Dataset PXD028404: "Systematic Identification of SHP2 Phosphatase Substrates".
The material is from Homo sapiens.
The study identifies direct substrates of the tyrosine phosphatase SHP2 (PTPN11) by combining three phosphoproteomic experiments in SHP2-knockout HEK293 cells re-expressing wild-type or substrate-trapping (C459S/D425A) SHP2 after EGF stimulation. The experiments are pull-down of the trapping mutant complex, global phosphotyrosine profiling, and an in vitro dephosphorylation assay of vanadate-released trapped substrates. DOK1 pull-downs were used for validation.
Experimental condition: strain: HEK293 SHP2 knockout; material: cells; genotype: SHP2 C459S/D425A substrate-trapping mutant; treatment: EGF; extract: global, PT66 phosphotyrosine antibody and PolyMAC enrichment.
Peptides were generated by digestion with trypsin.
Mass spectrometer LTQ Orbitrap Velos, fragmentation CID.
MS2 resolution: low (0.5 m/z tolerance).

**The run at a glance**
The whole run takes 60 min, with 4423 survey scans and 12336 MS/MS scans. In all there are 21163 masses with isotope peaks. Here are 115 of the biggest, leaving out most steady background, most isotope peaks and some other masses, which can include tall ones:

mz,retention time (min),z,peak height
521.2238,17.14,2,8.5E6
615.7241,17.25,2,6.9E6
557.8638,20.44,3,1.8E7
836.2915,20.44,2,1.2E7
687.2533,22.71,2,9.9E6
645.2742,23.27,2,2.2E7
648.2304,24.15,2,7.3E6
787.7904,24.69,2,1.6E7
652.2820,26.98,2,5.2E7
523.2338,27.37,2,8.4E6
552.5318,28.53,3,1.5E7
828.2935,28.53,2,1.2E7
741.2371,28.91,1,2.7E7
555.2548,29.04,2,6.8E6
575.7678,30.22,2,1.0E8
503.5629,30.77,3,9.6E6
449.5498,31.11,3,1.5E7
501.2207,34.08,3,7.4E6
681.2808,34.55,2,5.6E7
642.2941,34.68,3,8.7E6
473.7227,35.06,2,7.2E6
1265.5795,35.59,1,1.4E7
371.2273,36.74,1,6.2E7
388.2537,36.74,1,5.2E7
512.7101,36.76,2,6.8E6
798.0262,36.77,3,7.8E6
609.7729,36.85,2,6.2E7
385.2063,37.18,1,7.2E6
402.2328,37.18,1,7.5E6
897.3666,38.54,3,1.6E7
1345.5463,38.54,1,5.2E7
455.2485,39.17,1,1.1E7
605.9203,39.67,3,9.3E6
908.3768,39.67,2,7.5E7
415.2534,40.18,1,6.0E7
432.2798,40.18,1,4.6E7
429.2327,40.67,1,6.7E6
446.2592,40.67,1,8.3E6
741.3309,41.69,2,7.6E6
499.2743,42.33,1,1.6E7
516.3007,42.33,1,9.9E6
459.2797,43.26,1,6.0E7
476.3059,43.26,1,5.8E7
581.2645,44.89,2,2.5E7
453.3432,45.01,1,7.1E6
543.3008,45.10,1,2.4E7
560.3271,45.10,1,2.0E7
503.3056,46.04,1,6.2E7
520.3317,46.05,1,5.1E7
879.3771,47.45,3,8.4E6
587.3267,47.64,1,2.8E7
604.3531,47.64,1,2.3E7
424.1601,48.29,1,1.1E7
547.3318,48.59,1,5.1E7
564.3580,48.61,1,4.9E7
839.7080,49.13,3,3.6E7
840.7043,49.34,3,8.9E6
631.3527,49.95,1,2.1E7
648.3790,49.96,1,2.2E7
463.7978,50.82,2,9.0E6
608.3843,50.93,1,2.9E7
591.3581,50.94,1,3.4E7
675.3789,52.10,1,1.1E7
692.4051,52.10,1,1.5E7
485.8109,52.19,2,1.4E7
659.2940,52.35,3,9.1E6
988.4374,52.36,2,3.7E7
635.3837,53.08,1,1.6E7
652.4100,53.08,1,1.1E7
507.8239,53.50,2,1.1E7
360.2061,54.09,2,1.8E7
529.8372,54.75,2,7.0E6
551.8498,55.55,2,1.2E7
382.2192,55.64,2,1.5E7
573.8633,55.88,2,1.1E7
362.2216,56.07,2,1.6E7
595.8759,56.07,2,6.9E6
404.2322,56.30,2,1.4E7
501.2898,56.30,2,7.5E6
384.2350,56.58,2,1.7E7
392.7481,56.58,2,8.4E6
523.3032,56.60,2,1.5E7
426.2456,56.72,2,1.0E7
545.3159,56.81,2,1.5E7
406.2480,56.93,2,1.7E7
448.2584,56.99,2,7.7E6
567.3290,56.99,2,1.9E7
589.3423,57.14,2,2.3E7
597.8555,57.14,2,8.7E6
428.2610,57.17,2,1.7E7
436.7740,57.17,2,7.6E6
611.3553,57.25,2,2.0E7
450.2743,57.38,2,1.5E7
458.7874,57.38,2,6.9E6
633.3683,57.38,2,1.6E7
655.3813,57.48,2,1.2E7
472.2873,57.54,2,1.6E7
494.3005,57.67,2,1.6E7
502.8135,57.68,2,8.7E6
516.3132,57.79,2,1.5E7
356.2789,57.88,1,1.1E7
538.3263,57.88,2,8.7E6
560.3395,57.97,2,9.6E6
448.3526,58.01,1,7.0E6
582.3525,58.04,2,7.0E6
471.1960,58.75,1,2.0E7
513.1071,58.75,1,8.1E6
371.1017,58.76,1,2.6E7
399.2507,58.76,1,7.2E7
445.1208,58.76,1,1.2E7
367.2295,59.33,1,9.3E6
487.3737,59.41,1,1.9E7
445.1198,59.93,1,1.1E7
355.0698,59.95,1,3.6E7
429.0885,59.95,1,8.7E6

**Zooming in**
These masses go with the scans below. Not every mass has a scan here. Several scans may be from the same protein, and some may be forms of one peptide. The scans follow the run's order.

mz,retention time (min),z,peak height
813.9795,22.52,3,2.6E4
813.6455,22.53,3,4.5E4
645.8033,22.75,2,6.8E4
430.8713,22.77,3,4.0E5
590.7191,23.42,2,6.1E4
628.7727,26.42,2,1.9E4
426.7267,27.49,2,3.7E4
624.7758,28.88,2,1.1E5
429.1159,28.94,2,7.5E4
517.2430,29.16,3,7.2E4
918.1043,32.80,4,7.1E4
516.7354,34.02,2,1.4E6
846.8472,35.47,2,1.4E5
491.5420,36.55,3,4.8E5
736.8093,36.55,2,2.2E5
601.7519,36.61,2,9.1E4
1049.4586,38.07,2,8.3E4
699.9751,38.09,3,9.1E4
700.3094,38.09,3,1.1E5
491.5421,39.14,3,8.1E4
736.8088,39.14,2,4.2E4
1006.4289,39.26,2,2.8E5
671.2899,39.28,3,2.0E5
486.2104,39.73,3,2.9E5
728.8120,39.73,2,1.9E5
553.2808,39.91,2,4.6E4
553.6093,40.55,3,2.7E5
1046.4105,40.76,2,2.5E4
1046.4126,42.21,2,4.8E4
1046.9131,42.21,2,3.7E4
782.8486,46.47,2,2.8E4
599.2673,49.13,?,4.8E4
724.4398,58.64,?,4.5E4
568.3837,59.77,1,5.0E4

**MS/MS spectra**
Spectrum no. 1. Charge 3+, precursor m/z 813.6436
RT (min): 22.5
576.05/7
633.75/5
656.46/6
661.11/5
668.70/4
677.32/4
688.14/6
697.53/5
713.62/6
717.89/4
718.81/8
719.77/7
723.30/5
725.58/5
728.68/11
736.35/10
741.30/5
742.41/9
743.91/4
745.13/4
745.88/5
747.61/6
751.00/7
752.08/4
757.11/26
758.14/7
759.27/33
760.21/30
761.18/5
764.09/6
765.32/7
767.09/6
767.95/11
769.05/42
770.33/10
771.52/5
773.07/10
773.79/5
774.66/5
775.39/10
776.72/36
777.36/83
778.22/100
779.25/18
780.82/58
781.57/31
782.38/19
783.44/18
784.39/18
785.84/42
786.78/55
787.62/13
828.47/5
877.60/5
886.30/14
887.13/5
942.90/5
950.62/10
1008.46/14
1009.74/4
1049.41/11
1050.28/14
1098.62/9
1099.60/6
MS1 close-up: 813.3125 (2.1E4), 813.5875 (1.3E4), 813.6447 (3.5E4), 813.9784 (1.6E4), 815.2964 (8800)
Candidate peptides:
1. IET[+79.9663]DEEESC[+58.0055]DNAHGDANQPAR 90%
Ions assigned: y6 656.46; b12-H2O(2+) 728.68; precursor-H3PO4(3+) 780.82; b14-H3PO4(2+) 785.84; y16(2+) 886.30; y18(2+) 1008.46

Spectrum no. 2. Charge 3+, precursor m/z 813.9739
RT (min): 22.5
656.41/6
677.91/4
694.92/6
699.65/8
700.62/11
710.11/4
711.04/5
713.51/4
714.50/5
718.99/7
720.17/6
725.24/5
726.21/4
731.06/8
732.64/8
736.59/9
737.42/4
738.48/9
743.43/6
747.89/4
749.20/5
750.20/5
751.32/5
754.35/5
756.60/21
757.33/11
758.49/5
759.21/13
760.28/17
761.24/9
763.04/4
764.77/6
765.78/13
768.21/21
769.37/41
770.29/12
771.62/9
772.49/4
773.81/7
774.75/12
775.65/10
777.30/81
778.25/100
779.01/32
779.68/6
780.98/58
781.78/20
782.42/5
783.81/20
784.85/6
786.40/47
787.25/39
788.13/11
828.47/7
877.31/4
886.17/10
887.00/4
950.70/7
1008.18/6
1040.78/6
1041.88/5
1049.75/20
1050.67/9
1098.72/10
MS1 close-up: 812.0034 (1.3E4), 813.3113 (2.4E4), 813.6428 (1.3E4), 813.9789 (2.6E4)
Candidate peptides:
1. IET[+79.9663]DEEESC[+58.0055]DNAHGDANQPAR selected as M+1 55%
2. IETDEEES[+79.9663]C[+58.0055]DNAHGDANQPAR selected as M+1 5%
Same sequence; the site is what is uncertain.
Ions assigned, assuming the first: y6 656.41; y14(2+) or b13-H3PO4(2+) 757.33; precursor-H3PO4(3+) 780.98

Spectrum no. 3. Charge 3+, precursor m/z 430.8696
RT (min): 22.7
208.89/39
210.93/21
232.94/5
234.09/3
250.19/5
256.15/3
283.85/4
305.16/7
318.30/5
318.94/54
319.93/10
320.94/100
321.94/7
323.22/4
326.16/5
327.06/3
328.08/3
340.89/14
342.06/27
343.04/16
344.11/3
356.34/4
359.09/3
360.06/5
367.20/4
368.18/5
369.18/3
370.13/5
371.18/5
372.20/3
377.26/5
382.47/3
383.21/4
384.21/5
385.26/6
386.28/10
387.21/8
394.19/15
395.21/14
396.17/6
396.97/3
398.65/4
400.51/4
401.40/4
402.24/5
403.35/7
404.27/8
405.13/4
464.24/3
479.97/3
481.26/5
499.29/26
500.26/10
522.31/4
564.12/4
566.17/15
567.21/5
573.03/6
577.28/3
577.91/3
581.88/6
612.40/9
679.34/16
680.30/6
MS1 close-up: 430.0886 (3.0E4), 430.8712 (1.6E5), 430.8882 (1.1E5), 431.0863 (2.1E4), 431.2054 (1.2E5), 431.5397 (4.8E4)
Candidate peptides:
1. HGQY[+79.9663]LIGHGTK 98%
Ions assigned: b3 323.22; y5 499.29; y5+i 500.26; b4 566.17; b4+i 567.21; y6 612.40; b5 679.34; b5+i 680.30

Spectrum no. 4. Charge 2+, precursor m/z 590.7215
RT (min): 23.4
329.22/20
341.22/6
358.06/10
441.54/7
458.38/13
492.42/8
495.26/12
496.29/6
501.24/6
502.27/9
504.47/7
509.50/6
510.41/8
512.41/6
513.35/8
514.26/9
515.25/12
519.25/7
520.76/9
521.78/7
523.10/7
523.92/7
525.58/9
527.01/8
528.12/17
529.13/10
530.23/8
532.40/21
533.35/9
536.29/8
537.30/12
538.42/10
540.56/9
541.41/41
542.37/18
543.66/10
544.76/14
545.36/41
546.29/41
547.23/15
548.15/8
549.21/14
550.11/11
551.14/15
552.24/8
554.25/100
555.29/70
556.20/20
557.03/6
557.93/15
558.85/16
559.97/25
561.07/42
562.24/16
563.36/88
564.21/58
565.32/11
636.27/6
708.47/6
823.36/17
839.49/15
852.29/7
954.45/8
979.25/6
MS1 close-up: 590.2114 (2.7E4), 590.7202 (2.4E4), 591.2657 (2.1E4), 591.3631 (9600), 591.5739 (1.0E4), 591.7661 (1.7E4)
Candidate peptides:
1. NY[+79.9663]DYSEPGR 99%
Ions assigned: y3 329.22; b2-NH3 341.22; b2 358.06; y4 458.38; y5 545.36; b4 636.27; y6 708.47; y7 823.36; b6 852.29

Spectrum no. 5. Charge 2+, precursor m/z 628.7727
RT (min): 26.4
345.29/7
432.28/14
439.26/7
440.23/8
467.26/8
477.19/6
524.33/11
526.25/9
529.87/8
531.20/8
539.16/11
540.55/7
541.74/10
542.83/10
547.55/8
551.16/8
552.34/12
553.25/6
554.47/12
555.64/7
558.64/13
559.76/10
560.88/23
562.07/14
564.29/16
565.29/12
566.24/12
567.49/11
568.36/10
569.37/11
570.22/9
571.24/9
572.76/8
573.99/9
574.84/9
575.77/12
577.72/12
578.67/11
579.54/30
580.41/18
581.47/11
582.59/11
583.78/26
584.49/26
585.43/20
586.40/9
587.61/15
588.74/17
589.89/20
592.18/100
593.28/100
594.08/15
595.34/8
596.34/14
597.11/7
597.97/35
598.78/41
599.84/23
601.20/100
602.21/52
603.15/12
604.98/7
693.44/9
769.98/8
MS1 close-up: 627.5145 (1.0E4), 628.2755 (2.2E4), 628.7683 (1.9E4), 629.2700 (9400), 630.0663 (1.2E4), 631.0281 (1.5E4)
Candidate peptides:
1. RFYPESSY[+79.9663]K 70%
2. RFYPESS[+79.9663]YK 10%
3. RFYPES[+79.9663]SYK 10%
Same sequence; the site is what is uncertain.
Ions assigned, assuming the first: a3 439.26; b3 467.26; y3 477.19; y4 or b4 564.29; b5 or y5 693.44

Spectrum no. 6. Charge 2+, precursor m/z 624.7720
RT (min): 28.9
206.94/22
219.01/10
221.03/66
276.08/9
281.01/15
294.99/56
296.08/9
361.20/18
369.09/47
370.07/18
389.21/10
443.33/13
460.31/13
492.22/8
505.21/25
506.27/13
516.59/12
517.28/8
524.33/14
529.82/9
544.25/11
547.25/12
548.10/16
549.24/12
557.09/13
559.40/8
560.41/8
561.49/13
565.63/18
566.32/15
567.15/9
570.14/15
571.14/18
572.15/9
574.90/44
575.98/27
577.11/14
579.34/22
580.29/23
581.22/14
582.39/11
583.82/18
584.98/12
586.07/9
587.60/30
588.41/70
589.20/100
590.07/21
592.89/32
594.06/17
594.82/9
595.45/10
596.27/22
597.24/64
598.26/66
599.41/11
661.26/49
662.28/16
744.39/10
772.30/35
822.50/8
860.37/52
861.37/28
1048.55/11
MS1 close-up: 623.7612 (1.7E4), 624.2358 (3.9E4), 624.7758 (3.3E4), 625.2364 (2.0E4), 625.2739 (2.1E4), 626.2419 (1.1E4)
Candidate peptides:
1. M[+15.9949]AGIAQGVY[+79.9663]SR 80%
2. M[+15.9949]AGIAQGVYS[+79.9663]R 15%
Same sequence; the site is what is uncertain.
Ions assigned, assuming the first: b2 219.01; b3 276.08; a4 361.20; b4 389.21; b5 460.31; y3 505.21; b6 588.41; y5 661.26; y5+i 662.28; b8 744.39; y7 860.37; y7+i 861.37

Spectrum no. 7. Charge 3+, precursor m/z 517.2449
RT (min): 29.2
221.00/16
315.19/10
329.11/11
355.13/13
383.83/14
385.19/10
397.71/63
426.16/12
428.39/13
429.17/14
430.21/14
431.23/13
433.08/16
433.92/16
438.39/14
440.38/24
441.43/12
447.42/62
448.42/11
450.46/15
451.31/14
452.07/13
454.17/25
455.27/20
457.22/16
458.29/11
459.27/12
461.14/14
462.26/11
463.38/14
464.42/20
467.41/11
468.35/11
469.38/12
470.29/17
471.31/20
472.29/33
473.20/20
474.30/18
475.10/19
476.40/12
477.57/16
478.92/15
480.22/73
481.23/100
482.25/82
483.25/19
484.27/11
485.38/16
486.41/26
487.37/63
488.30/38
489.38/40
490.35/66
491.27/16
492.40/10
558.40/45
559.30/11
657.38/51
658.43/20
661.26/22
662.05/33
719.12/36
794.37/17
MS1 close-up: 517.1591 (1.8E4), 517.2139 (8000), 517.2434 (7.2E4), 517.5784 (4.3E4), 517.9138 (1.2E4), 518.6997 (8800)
Candidate peptides:
1. LDY[+79.9663]GQHVVAGTPGR 99%
Ions assigned: b6(2+) 397.71; y4 430.21; y9(2+) or b7(2+) 447.42; y5-H2O 469.38; b3 472.29; y5 487.37; y6 558.40; y6+i 559.30; y7 or b5 657.38; y13(2+) 719.12; b6 794.37

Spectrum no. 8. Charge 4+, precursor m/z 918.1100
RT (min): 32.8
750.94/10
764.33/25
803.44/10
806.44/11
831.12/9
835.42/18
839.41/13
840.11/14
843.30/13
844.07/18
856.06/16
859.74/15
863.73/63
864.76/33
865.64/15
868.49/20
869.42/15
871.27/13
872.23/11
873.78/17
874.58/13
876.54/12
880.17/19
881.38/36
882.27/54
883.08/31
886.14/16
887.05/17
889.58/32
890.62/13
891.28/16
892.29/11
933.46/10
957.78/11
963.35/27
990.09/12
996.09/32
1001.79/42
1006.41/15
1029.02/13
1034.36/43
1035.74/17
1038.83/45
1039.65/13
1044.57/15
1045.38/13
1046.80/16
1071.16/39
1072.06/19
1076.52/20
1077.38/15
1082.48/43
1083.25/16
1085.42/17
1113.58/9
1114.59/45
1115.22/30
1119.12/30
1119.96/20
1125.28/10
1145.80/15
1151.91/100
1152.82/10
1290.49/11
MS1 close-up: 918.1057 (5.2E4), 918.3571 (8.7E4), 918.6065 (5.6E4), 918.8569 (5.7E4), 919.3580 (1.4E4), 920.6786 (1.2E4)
Candidate peptides:
1. AEQLQDAEEEKDDS[+79.9663]NEEENKDS[+79.9663]LVDDEEEK 75%
Ions assigned: y6 764.33; y24(3+) 996.09; y16(2+) 1001.79; y25(3+) 1034.36; y27(3+) 1114.59

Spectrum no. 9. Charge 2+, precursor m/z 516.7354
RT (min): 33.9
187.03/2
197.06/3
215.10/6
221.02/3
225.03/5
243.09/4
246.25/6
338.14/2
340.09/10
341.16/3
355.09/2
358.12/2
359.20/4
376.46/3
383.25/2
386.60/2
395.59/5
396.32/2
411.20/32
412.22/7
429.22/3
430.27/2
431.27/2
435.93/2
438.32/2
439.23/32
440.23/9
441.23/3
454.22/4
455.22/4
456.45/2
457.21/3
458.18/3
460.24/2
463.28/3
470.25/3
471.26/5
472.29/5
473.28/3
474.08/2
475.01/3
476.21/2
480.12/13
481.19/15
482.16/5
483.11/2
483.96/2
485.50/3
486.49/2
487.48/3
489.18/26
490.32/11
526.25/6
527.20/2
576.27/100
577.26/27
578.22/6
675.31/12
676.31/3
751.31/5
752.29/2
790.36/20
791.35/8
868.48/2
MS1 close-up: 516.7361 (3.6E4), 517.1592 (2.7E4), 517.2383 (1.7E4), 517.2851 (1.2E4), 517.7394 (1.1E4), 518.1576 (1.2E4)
Candidate peptides:
1. EIDVSY[+79.9663]VK 99%
Ions assigned: a2 215.10; b2 243.09; y2 246.25; b3-H2O 340.09; b3 358.12; a4 429.22; b4-H2O 439.23; b4-H2O+i 440.23; b4 457.21; y3-H2O 471.26; y3 489.18; y3+i 490.32; b5-H2O 526.25; b5-H2O+i 527.20; y4 576.27; y4+i 577.26; y5 675.31; y5+i 676.31; y6 790.36; y6+i 791.35

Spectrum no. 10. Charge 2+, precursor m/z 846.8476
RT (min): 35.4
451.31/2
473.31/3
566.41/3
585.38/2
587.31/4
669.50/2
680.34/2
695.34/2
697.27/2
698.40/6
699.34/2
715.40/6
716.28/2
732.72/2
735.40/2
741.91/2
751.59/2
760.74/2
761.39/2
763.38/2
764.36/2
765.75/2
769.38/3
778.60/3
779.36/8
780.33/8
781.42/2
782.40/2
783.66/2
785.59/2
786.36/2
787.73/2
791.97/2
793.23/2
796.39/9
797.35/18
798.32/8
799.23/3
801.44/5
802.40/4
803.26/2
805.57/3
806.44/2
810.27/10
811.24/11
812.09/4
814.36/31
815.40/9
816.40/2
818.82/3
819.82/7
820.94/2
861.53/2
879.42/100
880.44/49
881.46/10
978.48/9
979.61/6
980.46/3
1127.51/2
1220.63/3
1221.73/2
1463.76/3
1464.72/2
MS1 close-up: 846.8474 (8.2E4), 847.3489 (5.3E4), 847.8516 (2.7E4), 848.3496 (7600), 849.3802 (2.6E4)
Candidate peptides:
1. TQY[+79.9663]NQVPSEDFER 90%
2. T[+79.9663]QYNQVPSEDFER 5%
Same sequence; the site is what is uncertain.
Ions assigned, assuming the first: y3 451.31; b3 473.31; y4 566.41; b4 587.31; y5 695.34; b5-H2O 697.27; b5-NH3 698.40; b5-NH3+i 699.34; b5 715.40; b5+i 716.28; a6 786.36; b6-H2O or y12(2+) 796.39; b6-NH3 797.35; b6-NH3+i 798.32; b6 814.36; b6+i 815.40; y7 879.42; y7+i 880.44; y8 978.48; y8+i 979.61; b9 1127.51; y10 1220.63; y10+i 1221.73; y11 1463.76; y11+i 1464.72

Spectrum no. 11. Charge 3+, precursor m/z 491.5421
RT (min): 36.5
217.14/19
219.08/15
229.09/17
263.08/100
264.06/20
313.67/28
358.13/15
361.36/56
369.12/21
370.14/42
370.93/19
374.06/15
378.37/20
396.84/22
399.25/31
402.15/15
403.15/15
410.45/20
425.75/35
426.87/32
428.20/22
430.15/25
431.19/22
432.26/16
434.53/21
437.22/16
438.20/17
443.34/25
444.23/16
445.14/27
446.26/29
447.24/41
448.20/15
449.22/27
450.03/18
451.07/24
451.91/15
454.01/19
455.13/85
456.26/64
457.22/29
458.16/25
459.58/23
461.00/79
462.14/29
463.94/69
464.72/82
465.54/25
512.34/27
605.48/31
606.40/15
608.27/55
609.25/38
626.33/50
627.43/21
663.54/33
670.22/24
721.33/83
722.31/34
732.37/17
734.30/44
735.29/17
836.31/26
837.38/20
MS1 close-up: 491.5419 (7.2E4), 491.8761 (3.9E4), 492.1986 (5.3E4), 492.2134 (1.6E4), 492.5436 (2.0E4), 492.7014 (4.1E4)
Candidate peptides:
1. M[+15.9949]DY[+79.9663]VEINIDHK 99%
Ions assigned: b2 263.08; y5(2+) 313.67; y6(2+) 370.14; y3 399.25; y4 512.34; y5 626.33; y5+i 627.43; y10(2+) 663.54; b5 734.30; b5+i 735.29

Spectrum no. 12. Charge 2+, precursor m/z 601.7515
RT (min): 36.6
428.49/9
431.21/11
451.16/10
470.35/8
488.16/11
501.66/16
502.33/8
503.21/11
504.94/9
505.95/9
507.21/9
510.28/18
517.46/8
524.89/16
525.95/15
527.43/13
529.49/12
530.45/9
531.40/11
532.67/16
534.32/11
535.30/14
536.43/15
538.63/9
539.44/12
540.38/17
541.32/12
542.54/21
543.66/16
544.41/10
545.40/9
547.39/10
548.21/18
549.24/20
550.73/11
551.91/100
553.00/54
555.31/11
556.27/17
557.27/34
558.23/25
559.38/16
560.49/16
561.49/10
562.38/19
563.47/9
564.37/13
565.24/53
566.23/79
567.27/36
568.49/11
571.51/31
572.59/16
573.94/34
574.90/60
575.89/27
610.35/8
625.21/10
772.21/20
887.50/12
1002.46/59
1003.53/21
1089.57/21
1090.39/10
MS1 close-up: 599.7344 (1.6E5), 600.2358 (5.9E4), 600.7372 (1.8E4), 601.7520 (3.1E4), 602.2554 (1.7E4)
Candidate peptides:
1. LSDDFDS[+79.9663]PVK 80%
Ions assigned: b4 431.21; y4 510.28; y5-H3PO4 527.43; y5 625.21; y6 772.21; y7 887.50; y8 1002.46; y8+i 1003.53; y9 1089.57; y9+i 1090.39

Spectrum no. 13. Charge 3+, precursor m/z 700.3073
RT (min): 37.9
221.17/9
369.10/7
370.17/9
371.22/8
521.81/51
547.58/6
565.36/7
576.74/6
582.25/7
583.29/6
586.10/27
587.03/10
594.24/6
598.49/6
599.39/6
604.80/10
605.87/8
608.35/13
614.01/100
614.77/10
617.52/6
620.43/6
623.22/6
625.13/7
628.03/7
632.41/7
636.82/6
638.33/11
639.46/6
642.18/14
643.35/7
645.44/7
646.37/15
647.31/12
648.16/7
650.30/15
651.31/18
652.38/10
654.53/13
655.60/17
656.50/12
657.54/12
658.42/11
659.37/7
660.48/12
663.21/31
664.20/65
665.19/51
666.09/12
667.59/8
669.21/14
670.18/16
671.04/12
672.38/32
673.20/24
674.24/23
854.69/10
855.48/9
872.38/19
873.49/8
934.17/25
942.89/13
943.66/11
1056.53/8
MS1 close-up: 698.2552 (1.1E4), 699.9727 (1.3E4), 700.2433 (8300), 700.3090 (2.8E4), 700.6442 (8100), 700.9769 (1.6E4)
Candidate peptides:
1. NVSAGTQDVPSPPSDY[+79.9663]VER selected as M+1 85%
Ions assigned: y8(2+) 521.81; y9(2+) 565.36; y10(2+) 614.01; y4 646.37; b14-H2O(2+) 660.48; y11(2+) 663.21; b14(2+) 669.21; b9 872.38; b9+i 873.49; y17(2+) 942.89; b11 1056.53

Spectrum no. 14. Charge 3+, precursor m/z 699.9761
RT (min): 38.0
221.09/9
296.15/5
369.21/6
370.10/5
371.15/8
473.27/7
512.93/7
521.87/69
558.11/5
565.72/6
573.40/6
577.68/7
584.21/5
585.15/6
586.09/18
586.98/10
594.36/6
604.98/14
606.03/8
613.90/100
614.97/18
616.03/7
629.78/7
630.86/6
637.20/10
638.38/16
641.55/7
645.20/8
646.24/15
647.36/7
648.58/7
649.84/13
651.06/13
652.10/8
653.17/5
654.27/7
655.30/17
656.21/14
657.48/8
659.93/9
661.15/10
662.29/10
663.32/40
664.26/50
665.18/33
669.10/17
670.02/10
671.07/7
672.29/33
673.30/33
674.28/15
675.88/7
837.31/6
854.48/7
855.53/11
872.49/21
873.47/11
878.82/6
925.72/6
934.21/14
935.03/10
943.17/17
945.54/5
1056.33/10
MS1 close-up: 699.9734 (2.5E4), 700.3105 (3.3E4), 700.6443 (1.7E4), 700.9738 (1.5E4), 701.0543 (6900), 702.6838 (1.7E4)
Candidate peptides:
1. NVSAGTQDVPSPPSDY[+79.9663]VER 90%
Ions assigned: y7(2+) 473.27; y8(2+) 521.87; y10-H2O(2+) 604.98; y10(2+) 613.90; y4 646.24; y4+i 647.36; y11(2+) 663.32; b9-H2O 854.48; b9 872.49; b9+i 873.47; y17(2+) 943.17; y7 945.54; b11 1056.33

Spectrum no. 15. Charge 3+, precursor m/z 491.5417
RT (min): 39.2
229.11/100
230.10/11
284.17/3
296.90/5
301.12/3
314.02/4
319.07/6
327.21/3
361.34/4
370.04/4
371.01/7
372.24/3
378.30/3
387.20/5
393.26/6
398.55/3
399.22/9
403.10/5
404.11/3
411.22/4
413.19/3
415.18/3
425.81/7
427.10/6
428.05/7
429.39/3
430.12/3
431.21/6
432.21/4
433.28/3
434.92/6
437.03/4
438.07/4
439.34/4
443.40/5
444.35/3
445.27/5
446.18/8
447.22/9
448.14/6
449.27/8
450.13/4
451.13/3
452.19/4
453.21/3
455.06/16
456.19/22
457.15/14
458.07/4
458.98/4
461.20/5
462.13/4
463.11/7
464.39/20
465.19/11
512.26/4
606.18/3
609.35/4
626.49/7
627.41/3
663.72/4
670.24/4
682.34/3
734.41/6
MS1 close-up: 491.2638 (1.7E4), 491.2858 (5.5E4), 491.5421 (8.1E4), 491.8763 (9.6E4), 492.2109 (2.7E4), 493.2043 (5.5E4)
Same precursor as scan 11, but 3 min later. Shared peaks include that scan's b5, y3 and y5.
Candidate peptides:
1. M[+15.9949]DY[+79.9663]VEINIDHK 90%
Ions assigned: y3 399.22; y5 626.49; y5+i 627.41; b5 734.41

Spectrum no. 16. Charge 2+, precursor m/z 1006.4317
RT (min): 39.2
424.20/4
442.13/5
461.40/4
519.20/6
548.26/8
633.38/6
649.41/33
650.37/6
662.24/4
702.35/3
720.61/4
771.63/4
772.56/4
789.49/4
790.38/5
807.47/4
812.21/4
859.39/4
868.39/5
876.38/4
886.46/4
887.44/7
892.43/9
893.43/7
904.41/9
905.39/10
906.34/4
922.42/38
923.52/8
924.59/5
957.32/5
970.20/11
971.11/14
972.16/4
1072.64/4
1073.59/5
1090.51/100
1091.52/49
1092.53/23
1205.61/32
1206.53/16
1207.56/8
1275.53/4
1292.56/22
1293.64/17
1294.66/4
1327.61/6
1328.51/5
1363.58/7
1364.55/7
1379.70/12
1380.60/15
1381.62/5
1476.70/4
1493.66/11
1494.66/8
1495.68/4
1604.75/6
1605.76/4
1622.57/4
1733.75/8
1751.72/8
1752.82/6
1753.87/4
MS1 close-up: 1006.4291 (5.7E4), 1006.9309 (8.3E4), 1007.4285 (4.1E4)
Candidate peptides:
1. FLEENSSDPTY[+79.9663]TSSLGGK 99%
Ions assigned: y5 461.40; b4 519.20; y6 548.26; b5 633.38; y7 649.41; y7+i 650.37; b6-H2O 702.35; b7-H2O 789.49; b7-NH3 790.38; b7 807.47; y16(2+) 876.38; y8 892.43; b8-H2O 904.41; b8-NH3 905.39; b8-NH3+i 906.34; b8 922.42; b8+i 923.52; y10-H2O 1072.64; y10-NH3 1073.59; y10 1090.51; y10+i 1091.52; y11 1205.61; y11+i 1206.53; y12-NH3 1275.53; y12 1292.56; y12+i 1293.64; b11 1363.58; b11+i 1364.55; y13 1379.70; y14-NH3 1476.70; y14 1493.66; y14+i 1494.66; y15-H2O 1604.75; y15 1622.57; b15-H2O or y16-H2O 1733.75; y16 or b15 1751.72

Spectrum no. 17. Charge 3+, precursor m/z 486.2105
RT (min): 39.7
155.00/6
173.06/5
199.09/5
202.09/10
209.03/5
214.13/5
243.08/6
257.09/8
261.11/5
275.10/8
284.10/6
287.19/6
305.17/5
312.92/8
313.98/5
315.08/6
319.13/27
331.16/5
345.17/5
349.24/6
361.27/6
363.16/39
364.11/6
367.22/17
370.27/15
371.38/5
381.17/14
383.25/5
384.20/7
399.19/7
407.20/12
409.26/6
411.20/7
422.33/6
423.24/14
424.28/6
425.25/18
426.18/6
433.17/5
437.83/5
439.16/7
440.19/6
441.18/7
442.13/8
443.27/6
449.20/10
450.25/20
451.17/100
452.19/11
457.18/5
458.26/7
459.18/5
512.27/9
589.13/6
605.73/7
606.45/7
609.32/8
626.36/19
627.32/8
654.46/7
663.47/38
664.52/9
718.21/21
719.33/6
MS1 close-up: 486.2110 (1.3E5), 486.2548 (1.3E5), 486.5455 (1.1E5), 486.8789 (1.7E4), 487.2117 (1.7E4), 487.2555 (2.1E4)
Compared with scan 15, the neutral mass is about 15.99 Da lighter. Recurring here: that scan's y3 and y5. Moved by the same mass: scan 15's b5 to 718.21.
Candidate peptides:
1. MDY[+79.9663]VEINIDHK 99%
Ions assigned: y2 284.10; y6(2+) 370.27; y3-H2O 381.17; y3 399.19; b6-H2O(2+) 407.20; y4 512.27; b4 589.13; y5-NH3 609.32; y5 626.36; y5+i 627.32; y10(2+) 663.47; b5 718.21; b5+i 719.33

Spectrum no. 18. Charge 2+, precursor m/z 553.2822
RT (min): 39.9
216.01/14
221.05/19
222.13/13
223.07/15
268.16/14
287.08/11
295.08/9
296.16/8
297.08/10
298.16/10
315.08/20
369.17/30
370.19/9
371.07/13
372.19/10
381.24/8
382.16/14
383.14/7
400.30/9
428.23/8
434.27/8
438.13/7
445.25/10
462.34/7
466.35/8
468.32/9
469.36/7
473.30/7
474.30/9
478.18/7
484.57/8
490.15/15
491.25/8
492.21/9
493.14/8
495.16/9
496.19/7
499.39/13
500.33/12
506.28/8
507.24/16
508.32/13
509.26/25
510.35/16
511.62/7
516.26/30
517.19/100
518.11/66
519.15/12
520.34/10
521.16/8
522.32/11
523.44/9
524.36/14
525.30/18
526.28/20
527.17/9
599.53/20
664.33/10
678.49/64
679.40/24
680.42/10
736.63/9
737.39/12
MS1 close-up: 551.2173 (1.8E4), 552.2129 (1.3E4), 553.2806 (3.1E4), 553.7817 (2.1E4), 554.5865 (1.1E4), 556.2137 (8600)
Candidate peptides:
1. Y[+79.9663]ALPLVGHR 99%
Ions assigned: a1 216.01; a2 287.08; b2-H2O 297.08; b2 315.08; y3 369.17; y3+i 370.19; a3 400.30; b3 428.23; y4 468.32; b4-H2O 507.24; b4 525.30; y6 678.49; y6+i 679.40; b6 737.39

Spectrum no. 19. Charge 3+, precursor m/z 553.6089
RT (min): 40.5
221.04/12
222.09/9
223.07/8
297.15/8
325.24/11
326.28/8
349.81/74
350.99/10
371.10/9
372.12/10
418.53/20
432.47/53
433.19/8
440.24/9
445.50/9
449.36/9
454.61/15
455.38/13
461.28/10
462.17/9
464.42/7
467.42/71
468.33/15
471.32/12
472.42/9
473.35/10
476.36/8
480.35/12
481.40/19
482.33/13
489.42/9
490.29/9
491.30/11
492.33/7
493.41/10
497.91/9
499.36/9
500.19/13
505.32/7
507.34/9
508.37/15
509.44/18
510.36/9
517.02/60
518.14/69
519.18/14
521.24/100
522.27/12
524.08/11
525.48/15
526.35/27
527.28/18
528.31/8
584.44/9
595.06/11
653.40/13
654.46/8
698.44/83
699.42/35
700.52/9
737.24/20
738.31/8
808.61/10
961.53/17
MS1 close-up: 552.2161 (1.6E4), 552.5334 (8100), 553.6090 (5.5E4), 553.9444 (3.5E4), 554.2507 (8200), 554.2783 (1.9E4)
Candidate peptides:
1. DAQRLS[+79.9663]PIPEEVPK 65%
Ions assigned: b3-H2O 297.15; y3-H2O 325.24; y6(2+) 349.81; b8-H3PO4(2+) 432.47; b4 471.32; precursor-H3PO4(3+) 521.24; b5 584.44; y10(2+) 595.06; b6-H3PO4 653.40; y6 698.44; y6+i 699.42; y12(2+) 737.24; b8 961.53

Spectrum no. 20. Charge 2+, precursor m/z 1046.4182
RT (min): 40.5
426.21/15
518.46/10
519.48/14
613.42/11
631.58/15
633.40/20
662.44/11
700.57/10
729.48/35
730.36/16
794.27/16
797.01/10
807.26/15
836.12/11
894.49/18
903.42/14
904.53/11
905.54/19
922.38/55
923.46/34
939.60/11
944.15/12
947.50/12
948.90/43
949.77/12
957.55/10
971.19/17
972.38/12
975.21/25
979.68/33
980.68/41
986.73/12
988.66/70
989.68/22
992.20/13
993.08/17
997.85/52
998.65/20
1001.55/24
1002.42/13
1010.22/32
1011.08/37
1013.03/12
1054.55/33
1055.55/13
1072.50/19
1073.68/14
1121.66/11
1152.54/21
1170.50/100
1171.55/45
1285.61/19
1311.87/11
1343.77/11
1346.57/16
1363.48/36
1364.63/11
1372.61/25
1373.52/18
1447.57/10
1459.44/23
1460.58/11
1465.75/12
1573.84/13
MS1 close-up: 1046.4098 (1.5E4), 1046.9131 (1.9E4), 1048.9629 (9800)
Relative to scan 16, the neutral mass is about 79.97 Da heavier. The peaks in common include scan 16's b4, b5, b7, b8 and b11. Shifted by that mass: that scan's y7 to 729.48, y10 to 1170.50, y11 to 1285.61, y12 to 1372.61, y13 to 1459.44.
Candidate peptides:
1. FLEENSSDPTY[+79.9663]TSS[+79.9663]LGGK 55%
2. FLEENSSDPTY[+79.9663]TS[+79.9663]SLGGK 35%
Same sequence; the site is what is uncertain.
Ions assigned, assuming the first: b4 519.48; y7-H3PO4 631.58; b5 633.40; y7 729.48; y7+i 730.36; b7 807.26; a8 894.49; b8-NH3 905.54; b8 922.38; b8+i 923.46; precursor-H3PO4(2+) 997.85; b9-H2O 1001.55; y10-H3PO4 1072.50; y10-H3PO4+i 1073.68; y10-H2O 1152.54; y10 1170.50; y10+i 1171.55; y11 1285.61; b11-NH3 1346.57; b11 1363.48; b11+i 1364.63; y12 1372.61; y12+i 1373.52; b12-NH3 1447.57; y13 1459.44; y13+i 1460.58; y14 1573.84

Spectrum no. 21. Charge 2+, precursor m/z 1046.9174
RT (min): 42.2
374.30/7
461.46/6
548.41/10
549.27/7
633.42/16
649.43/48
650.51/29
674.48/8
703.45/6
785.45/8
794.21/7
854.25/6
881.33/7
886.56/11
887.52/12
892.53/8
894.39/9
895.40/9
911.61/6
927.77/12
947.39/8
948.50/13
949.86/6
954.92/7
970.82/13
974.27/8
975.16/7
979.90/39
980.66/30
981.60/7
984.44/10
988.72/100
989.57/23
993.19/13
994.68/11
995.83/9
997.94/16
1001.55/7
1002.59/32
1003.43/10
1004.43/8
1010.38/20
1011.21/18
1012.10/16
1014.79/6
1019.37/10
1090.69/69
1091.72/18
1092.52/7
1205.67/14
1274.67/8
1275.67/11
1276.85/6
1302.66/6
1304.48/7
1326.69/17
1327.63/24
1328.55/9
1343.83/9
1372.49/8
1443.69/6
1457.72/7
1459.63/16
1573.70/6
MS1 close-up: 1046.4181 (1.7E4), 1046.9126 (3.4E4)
Candidate peptides:
1. FLEENSS[+79.9663]DPTY[+79.9663]TSSLGGK selected as M+1 90%
2. FLEENS[+79.9663]SDPTY[+79.9663]TSSLGGK selected as M+1 5%
Same sequence; the site is what is uncertain.
Ions assigned, assuming the first: y4 374.30; y5 461.46; y6 548.41; b5 633.42; y7 649.43; b6-NH3 703.45; b7 887.52; y8 892.53; b8-H2O 984.44; b9-H3PO4 1001.55; b8 1002.59; b8+i 1003.43; y10 1090.69; y10+i 1091.72; y11 1205.67; y12-H3PO4 1274.67; y12 1372.49; b11 1443.69; y13 1459.63; y14 1573.70

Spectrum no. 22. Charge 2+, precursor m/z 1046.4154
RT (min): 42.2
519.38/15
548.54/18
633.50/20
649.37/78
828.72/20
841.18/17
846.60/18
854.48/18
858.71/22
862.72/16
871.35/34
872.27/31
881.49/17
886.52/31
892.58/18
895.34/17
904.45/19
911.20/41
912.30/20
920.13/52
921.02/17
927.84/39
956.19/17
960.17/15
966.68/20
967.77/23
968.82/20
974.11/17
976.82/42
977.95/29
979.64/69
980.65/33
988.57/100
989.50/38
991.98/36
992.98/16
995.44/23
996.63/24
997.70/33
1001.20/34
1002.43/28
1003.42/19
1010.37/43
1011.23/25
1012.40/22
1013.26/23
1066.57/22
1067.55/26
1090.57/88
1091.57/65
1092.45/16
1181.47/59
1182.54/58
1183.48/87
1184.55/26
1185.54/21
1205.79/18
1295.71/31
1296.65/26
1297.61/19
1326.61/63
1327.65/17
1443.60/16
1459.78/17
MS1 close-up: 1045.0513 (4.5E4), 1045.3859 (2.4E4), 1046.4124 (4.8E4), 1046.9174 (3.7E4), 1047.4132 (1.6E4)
Against scan 16, this peptide measures about 79.97 Da heavier. Recurring here: that scan's b4, b5, y6, y7, y8, y10 and y11. Shifted by that mass: scan 16's b11 to 1443.60, y13 to 1459.78.
Candidate peptides:
1. FLEENS[+79.9663]SDPTY[+79.9663]TSSLGGK 55%
2. FLEENSS[+79.9663]DPTY[+79.9663]TSSLGGK 30%
Same sequence; the site is what is uncertain.
Ions assigned, assuming the first: b4 519.38; y6 548.54; b5 633.50; y7 649.37; y8 892.58; b8-H3PO4 904.45; precursor-H3PO4(2+) 997.70; y10 1090.57; y10+i 1091.57; y11 1205.79; b11 1443.60; y13 1459.78

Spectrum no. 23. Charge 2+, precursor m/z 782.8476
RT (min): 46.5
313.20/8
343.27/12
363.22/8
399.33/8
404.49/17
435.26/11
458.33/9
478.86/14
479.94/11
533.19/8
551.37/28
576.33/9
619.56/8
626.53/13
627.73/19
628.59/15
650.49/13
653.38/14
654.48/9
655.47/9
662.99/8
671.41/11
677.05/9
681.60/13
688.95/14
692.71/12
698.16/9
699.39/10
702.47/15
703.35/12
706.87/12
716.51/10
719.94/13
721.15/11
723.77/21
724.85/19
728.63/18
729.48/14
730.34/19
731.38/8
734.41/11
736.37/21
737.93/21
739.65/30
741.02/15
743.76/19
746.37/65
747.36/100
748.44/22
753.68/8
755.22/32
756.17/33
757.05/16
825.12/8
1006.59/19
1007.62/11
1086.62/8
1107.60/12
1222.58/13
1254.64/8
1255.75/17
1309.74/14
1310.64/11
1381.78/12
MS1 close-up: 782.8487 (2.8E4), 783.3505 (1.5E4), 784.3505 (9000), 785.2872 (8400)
Candidate peptides:
1. SPASDTY[+79.9663]IVFGEAK 98%
Ions assigned: b4 343.27; y4 404.49; b5 458.33; y5-H2O 533.19; y5 551.37; y6 650.49; y13(2+) 739.65; y8 1006.59; y8+i 1007.62; y9 1107.60; y10 1222.58; y11 1309.74; y11+i 1310.64

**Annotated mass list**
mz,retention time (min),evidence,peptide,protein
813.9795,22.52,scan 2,IET[+79.9663]DEEESC[+58.0055]DNAHGDANQPAR selected as M+1 (uncertain),"RSF1, if the peptide is right"
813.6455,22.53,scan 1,IET[+79.9663]DEEESC[+58.0055]DNAHGDANQPAR,RSF1
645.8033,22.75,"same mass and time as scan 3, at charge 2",HGQY[+79.9663]LIGHGTK,EPHB4
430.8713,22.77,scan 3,HGQY[+79.9663]LIGHGTK,EPHB4
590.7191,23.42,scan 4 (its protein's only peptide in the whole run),NY[+79.9663]DYSEPGR,USP15 (rests on one peptide)
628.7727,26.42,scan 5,RFYPESSY[+79.9663]K (site uncertain),OCLN
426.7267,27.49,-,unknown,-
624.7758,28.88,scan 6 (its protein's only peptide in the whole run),M[+15.9949]AGIAQGVY[+79.9663]SR (site uncertain),ACAD11 (rests on one peptide)
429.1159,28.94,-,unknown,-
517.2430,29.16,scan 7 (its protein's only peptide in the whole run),LDY[+79.9663]GQHVVAGTPGR,EIF4A3 (rests on one peptide)
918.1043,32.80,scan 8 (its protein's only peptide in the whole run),AEQLQDAEEEKDDS[+79.9663]NEEENKDS[+79.9663]LVDDEEEK (uncertain),"TMX4, if the peptide is right (rests on one peptide)"
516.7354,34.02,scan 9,EIDVSY[+79.9663]VK,EPHB4
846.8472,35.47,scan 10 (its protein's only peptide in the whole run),TQY[+79.9663]NQVPSEDFER (site uncertain),CXADR (rests on one peptide)
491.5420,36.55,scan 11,M[+15.9949]DY[+79.9663]VEINIDHK,HDLBP
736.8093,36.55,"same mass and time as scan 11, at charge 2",M[+15.9949]DY[+79.9663]VEINIDHK,HDLBP
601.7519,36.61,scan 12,LSDDFDS[+79.9663]PVK (uncertain),"RSF1, if the peptide is right"
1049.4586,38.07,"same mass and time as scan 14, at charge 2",NVSAGTQDVPSPPSDY[+79.9663]VER,OCLN
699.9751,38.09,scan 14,NVSAGTQDVPSPPSDY[+79.9663]VER,OCLN
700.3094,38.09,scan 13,NVSAGTQDVPSPPSDY[+79.9663]VER selected as M+1,OCLN
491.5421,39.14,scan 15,M[+15.9949]DY[+79.9663]VEINIDHK,HDLBP
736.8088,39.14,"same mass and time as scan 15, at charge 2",M[+15.9949]DY[+79.9663]VEINIDHK,HDLBP
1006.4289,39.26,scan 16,FLEENSSDPTY[+79.9663]TSSLGGK,EPHB4
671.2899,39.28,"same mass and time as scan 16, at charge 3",FLEENSSDPTY[+79.9663]TSSLGGK,EPHB4
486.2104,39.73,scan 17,MDY[+79.9663]VEINIDHK,HDLBP
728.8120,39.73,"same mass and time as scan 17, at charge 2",MDY[+79.9663]VEINIDHK,HDLBP
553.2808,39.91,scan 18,Y[+79.9663]ALPLVGHR,PDIA4
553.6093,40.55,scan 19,DAQRLS[+79.9663]PIPEEVPK (uncertain),"RSF1, if the peptide is right"
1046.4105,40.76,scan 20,FLEENSSDPTY[+79.9663]TSS[+79.9663]LGGK (site uncertain),EPHB4
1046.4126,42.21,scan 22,FLEENS[+79.9663]SDPTY[+79.9663]TSSLGGK (site uncertain),EPHB4
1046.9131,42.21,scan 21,FLEENSS[+79.9663]DPTY[+79.9663]TSSLGGK selected as M+1 (site uncertain),EPHB4
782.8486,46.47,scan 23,SPASDTY[+79.9663]IVFGEAK,NACA
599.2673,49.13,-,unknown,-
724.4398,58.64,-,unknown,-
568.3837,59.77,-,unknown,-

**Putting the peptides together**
- Scans 3, 9, 16, 20, 21 and 22: 3 peptides of Ephrin type-B receptor 4 (EPHB4, P54760). These scans cover residues 578-588, 609-616 and 764-781 of its 987 residues.
- Scans 5, 13 and 14: 2 peptides of Occludin (OCLN, Q16625). These scans cover residues 300-318 and 335-343 of its 522 residues.